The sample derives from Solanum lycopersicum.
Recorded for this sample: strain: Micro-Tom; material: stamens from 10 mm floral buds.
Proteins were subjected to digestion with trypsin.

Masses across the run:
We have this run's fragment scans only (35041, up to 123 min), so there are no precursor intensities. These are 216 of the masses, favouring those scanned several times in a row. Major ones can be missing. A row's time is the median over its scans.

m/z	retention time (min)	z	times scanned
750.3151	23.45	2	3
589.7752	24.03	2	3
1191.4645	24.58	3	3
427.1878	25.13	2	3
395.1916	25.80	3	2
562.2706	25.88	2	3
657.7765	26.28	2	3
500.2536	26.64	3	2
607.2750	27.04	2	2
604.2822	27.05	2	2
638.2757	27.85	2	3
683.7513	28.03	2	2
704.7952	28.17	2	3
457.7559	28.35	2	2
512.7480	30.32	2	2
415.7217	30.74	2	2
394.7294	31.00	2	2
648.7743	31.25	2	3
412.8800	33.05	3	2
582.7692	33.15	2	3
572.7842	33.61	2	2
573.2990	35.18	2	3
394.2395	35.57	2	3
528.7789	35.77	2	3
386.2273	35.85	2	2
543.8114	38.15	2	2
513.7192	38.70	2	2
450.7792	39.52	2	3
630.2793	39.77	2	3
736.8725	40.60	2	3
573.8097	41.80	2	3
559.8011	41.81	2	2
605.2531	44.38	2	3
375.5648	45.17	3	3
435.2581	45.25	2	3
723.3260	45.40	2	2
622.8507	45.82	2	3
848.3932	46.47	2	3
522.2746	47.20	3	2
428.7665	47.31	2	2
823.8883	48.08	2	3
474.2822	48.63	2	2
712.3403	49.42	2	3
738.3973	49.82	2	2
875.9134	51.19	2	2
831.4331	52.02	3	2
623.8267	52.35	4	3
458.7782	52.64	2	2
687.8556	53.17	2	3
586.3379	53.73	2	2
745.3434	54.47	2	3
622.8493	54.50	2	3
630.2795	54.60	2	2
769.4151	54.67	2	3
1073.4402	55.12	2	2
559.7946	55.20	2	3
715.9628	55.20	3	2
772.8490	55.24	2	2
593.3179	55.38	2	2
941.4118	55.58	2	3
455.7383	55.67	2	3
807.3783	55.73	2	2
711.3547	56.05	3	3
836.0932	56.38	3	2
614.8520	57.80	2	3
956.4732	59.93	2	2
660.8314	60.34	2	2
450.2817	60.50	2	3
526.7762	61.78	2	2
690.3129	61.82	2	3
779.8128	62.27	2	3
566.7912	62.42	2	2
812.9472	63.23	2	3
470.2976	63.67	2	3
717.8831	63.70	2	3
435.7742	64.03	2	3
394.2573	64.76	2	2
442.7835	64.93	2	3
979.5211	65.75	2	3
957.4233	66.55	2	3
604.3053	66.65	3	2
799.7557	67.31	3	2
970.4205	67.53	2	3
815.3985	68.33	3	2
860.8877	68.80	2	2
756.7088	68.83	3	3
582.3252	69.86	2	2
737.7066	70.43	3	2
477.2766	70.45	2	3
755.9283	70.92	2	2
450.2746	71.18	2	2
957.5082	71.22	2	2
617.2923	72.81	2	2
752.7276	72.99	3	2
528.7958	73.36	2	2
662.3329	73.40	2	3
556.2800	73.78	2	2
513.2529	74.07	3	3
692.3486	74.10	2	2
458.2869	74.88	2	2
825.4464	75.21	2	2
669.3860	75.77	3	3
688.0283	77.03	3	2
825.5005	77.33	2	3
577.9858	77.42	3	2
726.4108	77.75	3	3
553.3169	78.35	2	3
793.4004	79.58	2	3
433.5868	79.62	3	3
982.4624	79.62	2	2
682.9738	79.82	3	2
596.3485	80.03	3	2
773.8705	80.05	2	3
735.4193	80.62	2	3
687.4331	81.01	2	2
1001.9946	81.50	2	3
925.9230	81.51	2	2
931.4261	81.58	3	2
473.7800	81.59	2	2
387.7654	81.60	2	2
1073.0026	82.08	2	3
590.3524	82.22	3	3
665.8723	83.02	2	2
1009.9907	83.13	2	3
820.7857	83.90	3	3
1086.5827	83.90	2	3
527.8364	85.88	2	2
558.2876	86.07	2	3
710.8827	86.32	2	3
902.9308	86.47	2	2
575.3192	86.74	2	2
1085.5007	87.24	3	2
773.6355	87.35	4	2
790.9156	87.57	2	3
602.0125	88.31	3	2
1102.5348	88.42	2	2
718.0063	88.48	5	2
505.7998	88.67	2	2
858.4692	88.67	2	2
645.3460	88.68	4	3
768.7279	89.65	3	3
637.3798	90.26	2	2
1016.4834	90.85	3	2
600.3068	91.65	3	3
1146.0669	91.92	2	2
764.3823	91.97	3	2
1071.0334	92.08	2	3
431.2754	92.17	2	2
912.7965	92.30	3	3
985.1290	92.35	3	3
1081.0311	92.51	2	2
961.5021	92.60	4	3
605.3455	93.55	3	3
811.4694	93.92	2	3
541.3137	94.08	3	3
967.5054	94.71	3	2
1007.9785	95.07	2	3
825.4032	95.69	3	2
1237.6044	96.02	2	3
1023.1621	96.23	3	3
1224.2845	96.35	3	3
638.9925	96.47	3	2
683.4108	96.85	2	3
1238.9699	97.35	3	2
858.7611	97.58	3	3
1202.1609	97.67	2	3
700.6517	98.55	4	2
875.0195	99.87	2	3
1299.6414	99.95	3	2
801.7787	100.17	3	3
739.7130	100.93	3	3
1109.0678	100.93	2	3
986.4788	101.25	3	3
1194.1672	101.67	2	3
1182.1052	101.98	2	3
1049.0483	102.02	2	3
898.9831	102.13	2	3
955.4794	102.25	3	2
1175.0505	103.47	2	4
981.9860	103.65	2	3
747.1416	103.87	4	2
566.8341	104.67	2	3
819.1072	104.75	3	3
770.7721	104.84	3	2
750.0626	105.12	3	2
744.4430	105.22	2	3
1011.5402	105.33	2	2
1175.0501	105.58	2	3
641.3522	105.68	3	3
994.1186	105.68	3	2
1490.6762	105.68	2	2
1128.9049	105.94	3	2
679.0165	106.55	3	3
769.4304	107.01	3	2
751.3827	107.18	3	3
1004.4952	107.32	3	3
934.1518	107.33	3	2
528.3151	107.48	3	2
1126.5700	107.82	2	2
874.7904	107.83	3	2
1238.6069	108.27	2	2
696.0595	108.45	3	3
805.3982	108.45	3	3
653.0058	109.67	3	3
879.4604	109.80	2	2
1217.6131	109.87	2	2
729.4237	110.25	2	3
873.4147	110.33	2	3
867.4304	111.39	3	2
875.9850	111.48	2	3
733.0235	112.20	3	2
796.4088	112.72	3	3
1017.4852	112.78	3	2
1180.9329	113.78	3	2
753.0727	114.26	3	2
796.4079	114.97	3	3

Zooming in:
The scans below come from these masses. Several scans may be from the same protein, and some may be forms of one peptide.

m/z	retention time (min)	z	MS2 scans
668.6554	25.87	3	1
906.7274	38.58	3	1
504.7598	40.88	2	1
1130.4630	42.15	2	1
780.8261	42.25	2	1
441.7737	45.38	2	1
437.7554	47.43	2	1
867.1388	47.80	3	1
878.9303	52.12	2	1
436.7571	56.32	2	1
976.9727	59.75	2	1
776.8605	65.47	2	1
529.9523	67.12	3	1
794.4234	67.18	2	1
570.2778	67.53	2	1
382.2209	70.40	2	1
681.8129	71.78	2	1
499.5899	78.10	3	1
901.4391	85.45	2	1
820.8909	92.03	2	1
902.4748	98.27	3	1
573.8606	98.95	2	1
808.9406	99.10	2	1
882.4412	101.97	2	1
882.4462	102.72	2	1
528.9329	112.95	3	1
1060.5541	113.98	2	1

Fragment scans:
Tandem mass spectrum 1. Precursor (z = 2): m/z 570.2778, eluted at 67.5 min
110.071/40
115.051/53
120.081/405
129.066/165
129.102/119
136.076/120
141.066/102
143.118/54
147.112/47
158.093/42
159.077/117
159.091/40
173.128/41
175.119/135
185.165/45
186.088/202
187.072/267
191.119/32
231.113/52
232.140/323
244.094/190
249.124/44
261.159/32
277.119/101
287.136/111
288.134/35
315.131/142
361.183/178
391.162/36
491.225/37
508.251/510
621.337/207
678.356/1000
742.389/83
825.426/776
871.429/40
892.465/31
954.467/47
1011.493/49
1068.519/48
Suggested sequence: AGGEFGIFEGR
Posterior probability: 99%
Lower-ranked matches: none close
Identified fragments:
678.356: y6
825.426: y7
508.251: y4
120.081: imm. F
232.140: y2
187.072: int(GE)
621.337: y5
186.088: b3
244.094: int(GGE)
361.183: y3
129.066: b2
315.131: b4
175.119: y1
159.077: int(GE-CO)
287.136: a4
277.119: int(EF)
115.051: int(GG)
1011.493: y9
1068.519: y10
954.467: y8
249.124: int(EF-CO)
158.093: a3
491.225: y4-NH3
391.162: int(GGEF)
261.159: int(IF)

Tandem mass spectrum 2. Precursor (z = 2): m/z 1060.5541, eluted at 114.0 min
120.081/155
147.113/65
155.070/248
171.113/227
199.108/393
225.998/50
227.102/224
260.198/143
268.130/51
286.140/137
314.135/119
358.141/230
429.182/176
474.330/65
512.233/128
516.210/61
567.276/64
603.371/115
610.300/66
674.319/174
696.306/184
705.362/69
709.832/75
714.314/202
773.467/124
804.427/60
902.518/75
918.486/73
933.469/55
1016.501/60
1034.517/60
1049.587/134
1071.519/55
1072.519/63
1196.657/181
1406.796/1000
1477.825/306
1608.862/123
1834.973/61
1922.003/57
Suggested sequence: TPSPEMAPLFFEAVETLLK
Posterior probability: 99%
Lower-ranked matches: none close
Identified fragments:
1406.796: y12
199.108: b2
1477.825: y13
358.141: int(PEM)
171.113: a2
227.102: int(PE)
714.314: b7
696.306: b7-H2O
1196.657: y10
429.182: int(PEMA)
120.081: imm. F
260.198: y2
286.140: b3
1049.587: y9
512.233: b5
1608.862: y14
314.135: int(SPE)
603.371: y5
902.518: y8
705.362: int(PLFFEA)
147.113: y1
474.330: y4
1072.519: b10 isotope
1834.973: y16
1922.003: y17
1071.519: b10
268.130: b3-H2O

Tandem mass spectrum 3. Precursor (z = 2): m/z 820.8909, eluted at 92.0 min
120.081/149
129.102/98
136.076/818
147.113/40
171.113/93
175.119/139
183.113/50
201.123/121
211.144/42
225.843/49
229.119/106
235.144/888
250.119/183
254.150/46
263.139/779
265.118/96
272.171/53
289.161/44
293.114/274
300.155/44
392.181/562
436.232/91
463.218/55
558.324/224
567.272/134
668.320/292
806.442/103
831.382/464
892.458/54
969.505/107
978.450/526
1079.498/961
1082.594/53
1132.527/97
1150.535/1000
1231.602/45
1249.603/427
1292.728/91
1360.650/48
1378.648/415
Suggested sequence: VYEVATFYTMFNR
Posterior probability: 99%
Lower-ranked matches: none close
Identified fragments:
1150.535: y9
1079.498: y8
235.144: a2
136.076: imm. Y
263.139: b2
392.181: b3
978.450: y7
831.382: y6
1249.603: y10
1378.648: y11
668.320: y5
293.114: int(YE)
120.081: imm. F
175.119: y1
567.272: y4
201.123: int(EV-CO)
229.119: int(EV)
1132.527: y9-H2O
265.118: int(YT)
171.113: int(VA)
436.232: y3
463.218: int(YEVA)
1231.602: y10-H2O
289.161: y2
300.155: int(EVA)

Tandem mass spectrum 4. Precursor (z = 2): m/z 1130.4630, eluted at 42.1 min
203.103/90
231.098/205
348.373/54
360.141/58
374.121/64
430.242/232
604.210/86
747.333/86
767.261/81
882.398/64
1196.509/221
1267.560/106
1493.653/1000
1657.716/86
Suggested sequence: TEEEDYPEAGEQSYSDSPAR
Posterior probability: 90%
Lower-ranked matches: none close
Identified fragments:
1493.653: y14
430.242: y4
1196.509: y11
231.098: b2
1267.560: y12
203.103: a2
747.333: y14²⁺
604.210: b5
374.121: int(EED)
882.398: y8
360.141: b3

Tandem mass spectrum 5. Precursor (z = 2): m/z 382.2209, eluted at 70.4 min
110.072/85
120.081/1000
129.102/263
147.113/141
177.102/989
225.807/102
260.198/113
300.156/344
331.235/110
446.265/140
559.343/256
Suggested sequence: GFLDALK
Posterior probability: 99%
Lower-ranked matches: none close
Identified fragments:
120.081: imm. F
177.102: a2
300.156: int(LDA)
129.102: y1-H2O
559.343: y5
147.113: y1
446.265: y4
260.198: y2
331.235: y3

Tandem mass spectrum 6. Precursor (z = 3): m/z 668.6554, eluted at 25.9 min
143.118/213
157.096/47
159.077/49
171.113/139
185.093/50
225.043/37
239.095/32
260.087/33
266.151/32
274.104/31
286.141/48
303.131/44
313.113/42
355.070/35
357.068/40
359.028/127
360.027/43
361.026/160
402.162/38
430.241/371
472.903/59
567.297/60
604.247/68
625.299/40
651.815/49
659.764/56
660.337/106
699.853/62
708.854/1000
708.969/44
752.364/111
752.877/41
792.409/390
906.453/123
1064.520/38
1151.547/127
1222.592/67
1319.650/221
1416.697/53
Suggested sequence: VADSGASPPASSANPQHPASR
Posterior probability: 99%
Lower-ranked matches: none close
Identified fragments:
708.854: y14²⁺
792.409: y7
430.241: y4
1319.650: y13
143.118: a2
171.113: b2
1151.547: y11
906.453: y8
752.364: y15²⁺
1222.592: y12
699.853: y14-H2O²⁺
567.297: y5
1416.697: y14
185.093: int(SP)
651.815: y13-NH3²⁺
159.077: int(AS)
286.141: b3
157.096: int(SP-CO)
303.131: int(SGAS)
1064.520: y10
260.087: int(DSG)
266.151: int(PPA)
274.104: int(ADS)

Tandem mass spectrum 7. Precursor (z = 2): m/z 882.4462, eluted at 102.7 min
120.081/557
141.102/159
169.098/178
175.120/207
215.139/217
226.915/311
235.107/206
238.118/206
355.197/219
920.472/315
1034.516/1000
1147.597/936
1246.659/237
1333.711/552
Suggested sequence: DFPASVINSVETTLDR
Posterior probability: 90%
Lower-ranked matches: none close
Identified fragments:
1034.516: y9
1147.597: y10
120.081: imm. F
1333.711: y12
920.472: y8
1246.659: y11
355.197: int(PASV)
215.139: int(TL)
175.120: y1
235.107: a2
169.098: int(PA)
141.102: int(PA-CO)

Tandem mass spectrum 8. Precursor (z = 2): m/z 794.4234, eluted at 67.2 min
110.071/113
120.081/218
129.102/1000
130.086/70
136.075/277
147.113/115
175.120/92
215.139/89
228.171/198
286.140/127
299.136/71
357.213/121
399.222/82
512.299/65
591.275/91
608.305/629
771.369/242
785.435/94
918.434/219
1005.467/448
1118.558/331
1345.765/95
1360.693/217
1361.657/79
Suggested sequence: VKEILSFYPSNYK
Posterior probability: 99%
Lower-ranked matches: none close
Identified fragments:
129.102: y1-H2O
608.305: y5
1005.467: y8
1118.558: y9
136.075: imm. Y
771.369: y6
918.434: y7
120.081: imm. F
1360.693: y11
228.171: b2
357.213: b3
147.113: y1
591.275: y5-NH3
299.136: int(PSN)
130.086: y1-NH3

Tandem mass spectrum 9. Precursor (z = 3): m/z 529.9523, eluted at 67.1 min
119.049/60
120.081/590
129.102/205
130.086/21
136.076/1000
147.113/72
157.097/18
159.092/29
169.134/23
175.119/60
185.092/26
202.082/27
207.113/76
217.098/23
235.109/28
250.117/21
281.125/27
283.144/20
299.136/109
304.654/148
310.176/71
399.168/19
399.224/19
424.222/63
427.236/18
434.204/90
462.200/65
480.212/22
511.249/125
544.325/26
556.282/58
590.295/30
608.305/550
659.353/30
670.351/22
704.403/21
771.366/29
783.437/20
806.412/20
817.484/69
Same neutral mass as scan 8, in a different charge state and at about the same time. Shared peaks include that scan's y1, y5 and y6.
Suggested sequence: VKEILSFYPSNYK
Posterior probability: 99%
Lower-ranked matches: none close
Identified fragments:
136.076: imm. Y
120.081: imm. F
608.305: y5
129.102: y1-H2O
304.654: y5²⁺
511.249: y4
299.136: int(PSN)
207.113: int(SF-CO)
147.113: y1
310.176: y2
817.484: b7
462.200: int(YPSN)
424.222: y3
590.295: y5-H2O
771.366: y6
235.109: int(SF)
281.125: int(PSN-H2O)
202.082: int(SN)
185.092: int(PS)
217.098: int(SF-H2O)
130.086: y1-NH3
157.097: int(PS-CO)

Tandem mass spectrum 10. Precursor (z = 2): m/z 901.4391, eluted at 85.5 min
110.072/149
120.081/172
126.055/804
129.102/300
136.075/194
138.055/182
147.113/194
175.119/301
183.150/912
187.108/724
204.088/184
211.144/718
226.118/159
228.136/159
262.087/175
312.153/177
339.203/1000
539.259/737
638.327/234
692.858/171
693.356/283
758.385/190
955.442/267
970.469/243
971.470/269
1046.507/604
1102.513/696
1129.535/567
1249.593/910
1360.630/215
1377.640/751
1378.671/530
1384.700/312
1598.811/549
Suggested sequence: no reliable match

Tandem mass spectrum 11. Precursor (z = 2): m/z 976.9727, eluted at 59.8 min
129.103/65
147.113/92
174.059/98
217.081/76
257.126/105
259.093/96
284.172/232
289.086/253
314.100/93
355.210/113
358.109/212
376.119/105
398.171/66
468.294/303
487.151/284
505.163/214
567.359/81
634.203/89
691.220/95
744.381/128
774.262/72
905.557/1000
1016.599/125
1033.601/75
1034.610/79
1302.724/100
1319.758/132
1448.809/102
Suggested sequence: [Acetyl]-MDSEEGTQQPQLVLAHK
Posterior probability: 99%
Lower-ranked matches: none close
Identified fragments:
905.557: y8
468.294: y4
487.151: b4-H2O
289.086: b2
284.172: y2
505.163: b4
358.109: b3-H2O
1319.758: y12
1016.599: y9-NH3
355.210: y3
376.119: b3
257.126: int(QQ)
1448.809: y13
1302.724: y12-NH3
174.059: b1
259.093: int(EE)
691.220: b6
147.113: y1
634.203: b5
567.359: y5
1034.610: y9 isotope
217.081: int(SE)
1033.601: y9
774.262: b7-H2O
129.103: y1-H2O

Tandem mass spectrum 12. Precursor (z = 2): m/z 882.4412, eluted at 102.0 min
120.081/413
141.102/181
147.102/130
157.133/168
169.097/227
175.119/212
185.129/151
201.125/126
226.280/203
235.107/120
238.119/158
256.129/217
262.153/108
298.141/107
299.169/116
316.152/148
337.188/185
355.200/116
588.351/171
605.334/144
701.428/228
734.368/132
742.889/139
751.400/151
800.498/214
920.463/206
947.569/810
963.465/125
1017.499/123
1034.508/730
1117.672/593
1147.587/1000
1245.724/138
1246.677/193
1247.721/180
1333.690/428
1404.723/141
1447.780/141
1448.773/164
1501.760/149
Same precursor as scan 7. Shared peaks include scan 7's y1, y8, y9, y10, y11 and y12.
Suggested sequence: DFPASVINSVETTLDR
Posterior probability: 99%
Lower-ranked matches: none close
Identified fragments:
1147.587: y10
1034.508: y9
1333.690: y12
120.081: imm. F
169.097: int(PA)
256.129: int(PAS)
175.119: y1
920.463: y8
1246.677: y11
141.102: int(PA-CO)
238.119: int(PAS-H2O)
751.400: y14²⁺
1501.760: y14
316.152: int(SVE)
605.334: y5
1404.723: y13
742.889: y14-NH3²⁺
734.368: y6
1017.499: y9-NH3
235.107: a2
298.141: int(SVE-H2O)

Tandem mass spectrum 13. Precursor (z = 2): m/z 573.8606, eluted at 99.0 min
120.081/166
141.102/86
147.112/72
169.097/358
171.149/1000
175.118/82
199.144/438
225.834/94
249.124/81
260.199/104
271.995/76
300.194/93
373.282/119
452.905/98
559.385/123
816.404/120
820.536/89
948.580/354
Suggested sequence: VVEFISVLLK
Posterior probability: 99%
Lower-ranked matches: none close
Identified fragments:
171.149: a2
199.144: b2
948.580: y8
120.081: imm. F
559.385: y5
373.282: y3
260.199: y2
300.194: a3
147.112: y1

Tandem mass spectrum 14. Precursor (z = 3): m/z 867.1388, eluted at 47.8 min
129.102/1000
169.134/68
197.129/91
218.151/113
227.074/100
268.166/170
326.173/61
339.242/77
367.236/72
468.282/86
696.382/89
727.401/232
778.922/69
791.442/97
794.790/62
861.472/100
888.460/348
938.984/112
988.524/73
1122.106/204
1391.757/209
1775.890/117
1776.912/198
Suggested sequence: EVKPVAVTPEGTPVENPKPSPVEAK
Posterior probability: 90%
Lower-ranked matches: none close
Identified fragments:
129.102: y1-H2O
888.460: y17²⁺
727.401: y7
1391.757: y13
1122.106: y22²⁺
268.166: b5-H2O²⁺
218.151: y2
938.984: y18²⁺
861.472: precursor-NH3³⁺
197.129: int(PV)
696.382: y13²⁺
468.282: int(PVAVT)
988.524: y19²⁺
367.236: int(PVAV)
169.134: int(PV-CO)
326.173: int(PVE)

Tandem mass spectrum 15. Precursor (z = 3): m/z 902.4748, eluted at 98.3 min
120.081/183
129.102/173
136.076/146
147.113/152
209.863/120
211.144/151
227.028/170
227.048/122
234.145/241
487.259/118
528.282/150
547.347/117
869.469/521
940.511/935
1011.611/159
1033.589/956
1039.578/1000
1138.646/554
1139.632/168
Suggested sequence: LREEVLEAVVSNDM[Oxidation]APLFETLVSK
Posterior probability: 90%
Lower-ranked matches: none close
Identified fragments:
1039.578: b9
1033.589: y9
940.511: b8
1138.646: b10
869.469: b7
234.145: y2
120.081: imm. F
129.102: y1-H2O
147.113: y1
211.144: int(PL)
528.282: b4
487.259: int(PLFE)
547.347: y5

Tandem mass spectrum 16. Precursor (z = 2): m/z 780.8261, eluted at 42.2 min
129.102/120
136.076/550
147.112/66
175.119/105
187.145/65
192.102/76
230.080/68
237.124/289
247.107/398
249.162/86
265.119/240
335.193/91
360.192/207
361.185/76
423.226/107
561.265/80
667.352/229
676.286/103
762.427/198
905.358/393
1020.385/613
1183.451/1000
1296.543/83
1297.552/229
Suggested sequence: YTIYDNDDAEEGR
Posterior probability: 99%
Lower-ranked matches: none close
Identified fragments:
1183.451: y10
1020.385: y9
136.076: imm. Y
247.107: b2-H2O
905.358: y8
237.124: a2
265.119: b2
360.192: b3-H2O
175.119: y1
676.286: y6
1296.543: y11
561.265: y5
361.185: y3
230.080: int(DN)

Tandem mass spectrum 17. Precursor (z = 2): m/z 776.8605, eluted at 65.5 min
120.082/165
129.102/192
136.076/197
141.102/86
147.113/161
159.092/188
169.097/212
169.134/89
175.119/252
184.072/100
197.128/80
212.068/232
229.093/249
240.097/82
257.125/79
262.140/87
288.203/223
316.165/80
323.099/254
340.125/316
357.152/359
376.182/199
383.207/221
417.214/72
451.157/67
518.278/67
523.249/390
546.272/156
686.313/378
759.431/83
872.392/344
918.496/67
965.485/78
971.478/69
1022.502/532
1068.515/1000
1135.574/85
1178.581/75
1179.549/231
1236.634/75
Suggested sequence: NNQQPVWYFNDK
Posterior probability: 99%
Lower-ranked matches: none close
Identified fragments:
1068.515: y8
523.249: y4
686.313: y5
357.152: b3
872.392: y6
340.125: b3-NH3
229.093: b2
212.068: b2-NH3
1179.549: y9-NH3
383.207: int(PVW)
376.182: y3
136.076: imm. Y
129.102: y1-H2O
159.092: imm. W
120.082: imm. F
147.113: y1
546.272: int(PVWY)
169.134: int(PV-CO)
262.140: y2
197.128: int(PV)
257.125: int(QQ)

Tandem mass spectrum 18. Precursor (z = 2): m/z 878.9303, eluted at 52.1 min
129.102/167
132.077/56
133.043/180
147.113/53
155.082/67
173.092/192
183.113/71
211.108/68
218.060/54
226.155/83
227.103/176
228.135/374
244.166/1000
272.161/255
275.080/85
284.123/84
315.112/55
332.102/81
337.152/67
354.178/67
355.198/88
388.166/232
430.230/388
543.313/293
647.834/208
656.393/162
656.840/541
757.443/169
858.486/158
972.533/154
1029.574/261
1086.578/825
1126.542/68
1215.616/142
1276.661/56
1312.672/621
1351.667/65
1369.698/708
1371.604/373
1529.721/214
Suggested sequence: INC[Carbamidomethyl]GPEGGNTTLLGEPK
Posterior probability: 99%
Lower-ranked matches: none close
Identified fragments:
244.166: y2
1086.578: y11
1369.698: y14
1312.672: y13
656.840: y13²⁺
430.230: y4
228.135: b2
543.313: y5
388.166: b3
1529.721: y15
647.834: y13-H2O²⁺
133.043: imm. C(cam)
227.103: int(PE)
757.443: y7
129.102: y1-H2O
656.393: y6
858.486: y8
972.533: y9
1215.616: y12
355.198: y3-H2O
275.080: int(NC[Carbamidomethyl])
284.123: int(GPE)
226.155: y2-H2O
332.102: int(NC[Carbamidomethyl]G)
211.108: b2-NH3
155.082: int(GP)
1351.667: y14-H2O
315.112: int(C[Carbamidomethyl]GP)
218.060: int(C[Carbamidomethyl]G)
147.113: y1

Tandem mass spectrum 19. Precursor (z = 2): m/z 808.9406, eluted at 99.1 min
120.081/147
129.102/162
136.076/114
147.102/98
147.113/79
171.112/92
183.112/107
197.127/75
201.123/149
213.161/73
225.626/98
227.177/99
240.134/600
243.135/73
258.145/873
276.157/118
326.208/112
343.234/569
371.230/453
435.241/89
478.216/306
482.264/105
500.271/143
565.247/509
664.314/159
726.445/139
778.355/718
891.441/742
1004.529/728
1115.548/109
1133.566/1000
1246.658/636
Suggested sequence: LSGLLELLNVSSDEK
Posterior probability: 99%
Lower-ranked matches: none close
Identified fragments:
1133.566: y10
258.145: b3
891.441: y8
1004.529: y9
778.355: y7
1246.658: y11
240.134: b3-H2O
343.234: a4
565.247: y5
371.230: b4
478.216: y4
129.102: y1-H2O
664.314: y6
201.123: b2
726.445: b7
276.157: y2
1115.548: y10-H2O
183.112: b2-H2O
227.177: int(LL)
171.112: int(GL)
147.113: y1
243.135: int(LE)

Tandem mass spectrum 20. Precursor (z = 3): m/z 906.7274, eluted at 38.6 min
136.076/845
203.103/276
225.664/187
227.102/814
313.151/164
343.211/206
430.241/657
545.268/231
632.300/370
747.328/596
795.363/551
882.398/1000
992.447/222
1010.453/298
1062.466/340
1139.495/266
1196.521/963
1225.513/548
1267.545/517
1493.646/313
Against scan 4, this peptide measures about 458.25 Da heavier. The peaks in common include that scan's y4, y8, y11, y12, y14 and y14²⁺. Shifted by that mass: scan 4's b5 to 1062.466 (b9 here).
Suggested sequence: TTQKTEEEDYPEAGEQSYSDSPAR
Posterior probability: 99%
Lower-ranked matches: none close
Identified fragments:
882.398: y8
1196.521: y11
136.076: imm. Y
227.102: int(PE)
430.241: y4
747.328: y14²⁺
795.363: y7
1225.513: b10
1267.545: y12
632.300: y6
1062.466: b9
1493.646: y14
1010.453: y9
203.103: b2
1139.495: y10
545.268: y5
992.447: y9-H2O
343.211: y3
313.151: b3-H2O

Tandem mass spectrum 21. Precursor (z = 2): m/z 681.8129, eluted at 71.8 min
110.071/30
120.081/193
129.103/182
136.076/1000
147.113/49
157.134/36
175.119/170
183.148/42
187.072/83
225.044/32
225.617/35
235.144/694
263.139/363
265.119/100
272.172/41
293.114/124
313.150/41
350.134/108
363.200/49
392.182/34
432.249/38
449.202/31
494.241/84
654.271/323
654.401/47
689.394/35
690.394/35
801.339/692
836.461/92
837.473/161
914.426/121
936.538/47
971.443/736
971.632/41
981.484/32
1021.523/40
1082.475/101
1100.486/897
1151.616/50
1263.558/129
Suggested sequence: VYEGLFC[Carbamidomethyl]MSTR
Posterior probability: 99%
Lower-ranked matches: none close
Identified fragments:
136.076: imm. Y
1100.486: y9
971.443: y8
235.144: a2
801.339: y6
263.139: b2
654.271: y5
120.081: imm. F
175.119: y1
1263.558: y10
293.114: int(YE)
914.426: y7
350.134: int(YEG)
1082.475: y9-H2O
265.119: int(YE-CO)
494.241: y4
187.072: int(EG)
363.200: y3
392.182: b3
449.202: b4

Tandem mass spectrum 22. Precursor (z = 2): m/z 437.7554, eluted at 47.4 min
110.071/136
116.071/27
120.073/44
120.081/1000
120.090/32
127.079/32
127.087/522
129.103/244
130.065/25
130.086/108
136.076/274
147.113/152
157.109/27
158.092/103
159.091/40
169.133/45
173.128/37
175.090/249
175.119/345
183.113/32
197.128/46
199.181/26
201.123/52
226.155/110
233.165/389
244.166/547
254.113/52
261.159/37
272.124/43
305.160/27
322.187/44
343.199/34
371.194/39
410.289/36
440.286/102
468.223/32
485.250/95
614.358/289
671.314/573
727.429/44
Suggested sequence: FLSSPVPK
Posterior probability: 95%
Lower-ranked matches: none close
Identified fragments:
120.081: imm. F
244.166: y2
233.165: a2
614.358: y6
129.103: y1-H2O
147.113: y1
226.155: y2-H2O
130.086: y1-NH3
440.286: y4
254.113: int(SSP-H2O)
201.123: int(LS)
197.128: int(PV)
169.133: int(PV-CO)
727.429: y7
272.124: int(SSP)
371.194: int(SSPV)
173.128: int(LS-CO)
261.159: b2
183.113: int(LS-H2O)

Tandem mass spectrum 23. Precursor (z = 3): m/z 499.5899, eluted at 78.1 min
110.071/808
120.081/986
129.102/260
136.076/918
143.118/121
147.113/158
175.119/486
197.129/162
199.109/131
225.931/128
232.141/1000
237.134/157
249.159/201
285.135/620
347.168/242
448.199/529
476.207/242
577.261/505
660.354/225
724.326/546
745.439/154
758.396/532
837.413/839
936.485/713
Suggested sequence: IYFHVLFTEDGR
Posterior probability: 99%
Lower-ranked matches: none close
Identified fragments:
232.141: y2
120.081: imm. F
136.076: imm. Y
837.413: y7
110.071: imm. H
936.485: y8
285.135: int(FH)
724.326: y6
448.199: int(YFH)
577.261: y5
175.119: y1
476.207: y4
347.168: y3
660.354: b5
249.159: a2
237.134: int(HV)

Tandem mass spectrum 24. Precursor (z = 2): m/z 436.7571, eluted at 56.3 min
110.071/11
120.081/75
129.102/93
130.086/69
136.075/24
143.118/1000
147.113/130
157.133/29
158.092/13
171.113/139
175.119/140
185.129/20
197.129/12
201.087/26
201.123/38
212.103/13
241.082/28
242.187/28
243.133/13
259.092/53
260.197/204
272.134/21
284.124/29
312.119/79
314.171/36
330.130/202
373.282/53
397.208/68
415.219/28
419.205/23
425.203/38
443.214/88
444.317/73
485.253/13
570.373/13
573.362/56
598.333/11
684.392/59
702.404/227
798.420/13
Suggested sequence: GIEEAILK
Posterior probability: 99%
Lower-ranked matches: none close
Identified fragments:
143.118: a2
702.404: y6
260.197: y2
330.130: int(EEA)
171.113: b2
147.113: y1
129.102: y1-H2O
443.214: int(IEEA)
312.119: int(EEA-H2O)
444.317: y4
130.086: y1-NH3
684.392: y6-H2O
573.362: y5
373.282: y3
259.092: int(EE)
314.171: int(EAI)
157.133: int(AI-CO)
241.082: int(EE-H2O)
242.187: y2-H2O
201.087: int(EA)
185.129: int(AI)
243.133: int(IE)

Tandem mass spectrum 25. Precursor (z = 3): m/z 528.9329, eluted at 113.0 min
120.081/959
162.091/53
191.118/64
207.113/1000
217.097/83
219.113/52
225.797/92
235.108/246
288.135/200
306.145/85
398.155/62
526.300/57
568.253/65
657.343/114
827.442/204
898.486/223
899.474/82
Suggested sequence: SFFSAFAGLMEHIK
Posterior probability: 90%
Lower-ranked matches: none close
Identified fragments:
207.113: a2
120.081: imm. F
235.108: b2
898.486: y8
827.442: y7
288.135: int(FSA-H2O)
657.343: y5
306.145: int(FSA)
217.097: b2-H2O
191.118: int(AF-CO)
526.300: y4
219.113: int(AF)

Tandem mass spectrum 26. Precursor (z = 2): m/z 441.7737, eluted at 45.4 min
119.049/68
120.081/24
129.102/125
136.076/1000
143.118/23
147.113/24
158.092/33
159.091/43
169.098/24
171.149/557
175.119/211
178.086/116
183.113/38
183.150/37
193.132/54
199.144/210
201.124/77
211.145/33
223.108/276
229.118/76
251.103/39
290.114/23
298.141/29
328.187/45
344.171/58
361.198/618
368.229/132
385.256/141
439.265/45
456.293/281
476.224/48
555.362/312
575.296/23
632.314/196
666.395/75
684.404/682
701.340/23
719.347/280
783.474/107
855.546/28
Suggested sequence: VVEVAPIR
Posterior probability: 99%
Lower-ranked matches: none close
Identified fragments:
684.404: y6
171.149: a2
555.362: y5
456.293: y4
175.119: y1
199.144: b2
385.256: y3
368.229: y3-NH3
783.474: y7
201.124: int(VE-CO)
229.118: int(VE)
666.395: y6-H2O
328.187: b3
439.265: y4-NH3
183.150: int(PI-CO)
211.145: int(PI)
158.092: y1-NH3
169.098: int(AP)

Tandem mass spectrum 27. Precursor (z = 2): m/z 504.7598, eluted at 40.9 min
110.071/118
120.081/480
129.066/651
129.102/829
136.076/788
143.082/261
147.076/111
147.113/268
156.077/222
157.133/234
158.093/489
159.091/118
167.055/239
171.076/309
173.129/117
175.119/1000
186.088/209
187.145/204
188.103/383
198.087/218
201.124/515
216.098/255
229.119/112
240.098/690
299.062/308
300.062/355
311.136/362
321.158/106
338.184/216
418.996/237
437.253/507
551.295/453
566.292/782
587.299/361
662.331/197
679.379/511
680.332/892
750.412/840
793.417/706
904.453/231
Suggested sequence: NTLENVYR
Posterior probability: 95%
Lower-ranked matches: none close
Identified fragments:
175.119: y1
680.332: y5
136.076: imm. Y
793.417: y6
437.253: y3
158.093: y1-NH3
551.295: y4
188.103: a2
216.098: b2
198.087: b2-H2O
338.184: y2
662.331: y5-H2O
321.158: y2-NH3

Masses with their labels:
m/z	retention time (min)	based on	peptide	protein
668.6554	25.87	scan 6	VADSGASPPASSANPQHPASR	Beta-adaptin-like protein (A0A3Q7HW92)
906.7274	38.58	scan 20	TTQKTEEEDYPEAGEQSYSDSPAR	Beta-adaptin-like protein (A0A3Q7HW92)
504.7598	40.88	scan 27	NTLENVYR	Serine/threonine-protein phosphatase 6 regulatory subunit 3-like (A0A3Q7J035)
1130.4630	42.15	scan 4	TEEEDYPEAGEQSYSDSPAR	Beta-adaptin-like protein (A0A3Q7HW92)
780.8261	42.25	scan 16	YTIYDNDDAEEGR	Serine/threonine-protein phosphatase 6 regulatory subunit 3-like (A0A3Q7J035)
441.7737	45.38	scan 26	VVEVAPIR	NADH dehydrogenase [ubiquinone] flavoprotein 2, mitochondrial (A0A3Q7I5P3)
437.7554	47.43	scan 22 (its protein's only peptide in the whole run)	FLSSPVPK	Protein phosphatase methylesterase 1 (A0A3Q7IVQ1) (rests on one peptide)
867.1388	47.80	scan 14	EVKPVAVTPEGTPVENPKPSPVEAK	Uncharacterized protein (A0A3Q7ELU4)
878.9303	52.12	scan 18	INC[Carbamidomethyl]GPEGGNTTLLGEPK	NADH dehydrogenase [ubiquinone] flavoprotein 2, mitochondrial (A0A3Q7I5P3)
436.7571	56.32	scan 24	GIEEAILK	NADH dehydrogenase [ubiquinone] flavoprotein 2, mitochondrial (A0A3Q7I5P3)
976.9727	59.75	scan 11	[Acetyl]-MDSEEGTQQPQLVLAHK	26S proteasome regulatory subunit RPN7 (A0A3Q7I1J2)
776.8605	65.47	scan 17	NNQQPVWYFNDK	Beta-adaptin-like protein (A0A3Q7HW92)
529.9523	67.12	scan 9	VKEILSFYPSNYK	NADH dehydrogenase [ubiquinone] flavoprotein 2, mitochondrial (A0A3Q7I5P3)
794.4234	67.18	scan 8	VKEILSFYPSNYK	NADH dehydrogenase [ubiquinone] flavoprotein 2, mitochondrial (A0A3Q7I5P3)
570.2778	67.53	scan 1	AGGEFGIFEGR	Uncharacterized protein (A0A3Q7ELU4)
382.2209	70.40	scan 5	GFLDALK	Beta-adaptin-like protein (A0A3Q7HW92)
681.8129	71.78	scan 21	VYEGLFC[Carbamidomethyl]MSTR	26S proteasome regulatory subunit RPN7 (A0A3Q7I1J2)
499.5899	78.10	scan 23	IYFHVLFTEDGR	Beta-adaptin-like protein (A0A3Q7HW92)
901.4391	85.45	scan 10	unlabelled	-
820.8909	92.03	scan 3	VYEVATFYTMFNR	NADH dehydrogenase [ubiquinone] flavoprotein 2, mitochondrial (A0A3Q7I5P3)
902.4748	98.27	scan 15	LREEVLEAVVSNDM[Oxidation]APLFETLVSK	26S proteasome regulatory subunit RPN7 (A0A3Q7I1J2)
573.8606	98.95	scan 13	VVEFISVLLK	Serine/threonine-protein phosphatase 6 regulatory subunit 3-like (A0A3Q7J035)
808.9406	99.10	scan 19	LSGLLELLNVSSDEK	Serine/threonine-protein phosphatase 6 regulatory subunit 3-like (A0A3Q7J035)
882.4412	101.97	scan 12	DFPASVINSVETTLDR	Beta-adaptin-like protein (A0A3Q7HW92)
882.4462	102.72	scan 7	DFPASVINSVETTLDR	Beta-adaptin-like protein (A0A3Q7HW92)
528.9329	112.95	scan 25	SFFSAFAGLMEHIK	26S proteasome regulatory subunit RPN7 (A0A3Q7I1J2)
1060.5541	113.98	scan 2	TPSPEMAPLFFEAVETLLK	Beta-adaptin-like protein (A0A3Q7HW92)

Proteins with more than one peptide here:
- Scans 1 and 14: 2 peptides of Uncharacterized protein (A0A3Q7ELU4). These scans cover residues 9-19 and 62-86 of its 160 residues.
- Scans 2, 4, 5, 6, 7, 12, 17, 20 and 23: 8 peptides of Beta-adaptin-like protein (LOC101252011, A0A3Q7HW92). These scans cover residues 162-168, 588-632, 766-789, 811-826 and 877-895 of its 896 residues.
- Scans 3, 8, 9, 18, 24 and 26: 5 peptides of NADH dehydrogenase [ubiquinone] flavoprotein 2, mitochondrial (LOC101244117, A0A3Q7I5P3). These scans cover residues 56-68, 98-118, 141-148 and 228-244 of its 255 residues.
- Scans 11, 15, 21 and 25: 4 peptides of 26S proteasome regulatory subunit RPN7 (LOC101267619, A0A3Q7I1J2). These scans cover residues 1-17, 34-57, 179-189 and 267-280 of its 386 residues.
- Scans 13, 16, 19 and 27: 4 peptides of Serine/threonine-protein phosphatase 6 regulatory subunit 3-like (LOC101260507, A0A3Q7J035). These scans cover residues 304-318, 338-347, 485-492 and 533-545 of its 848 residues.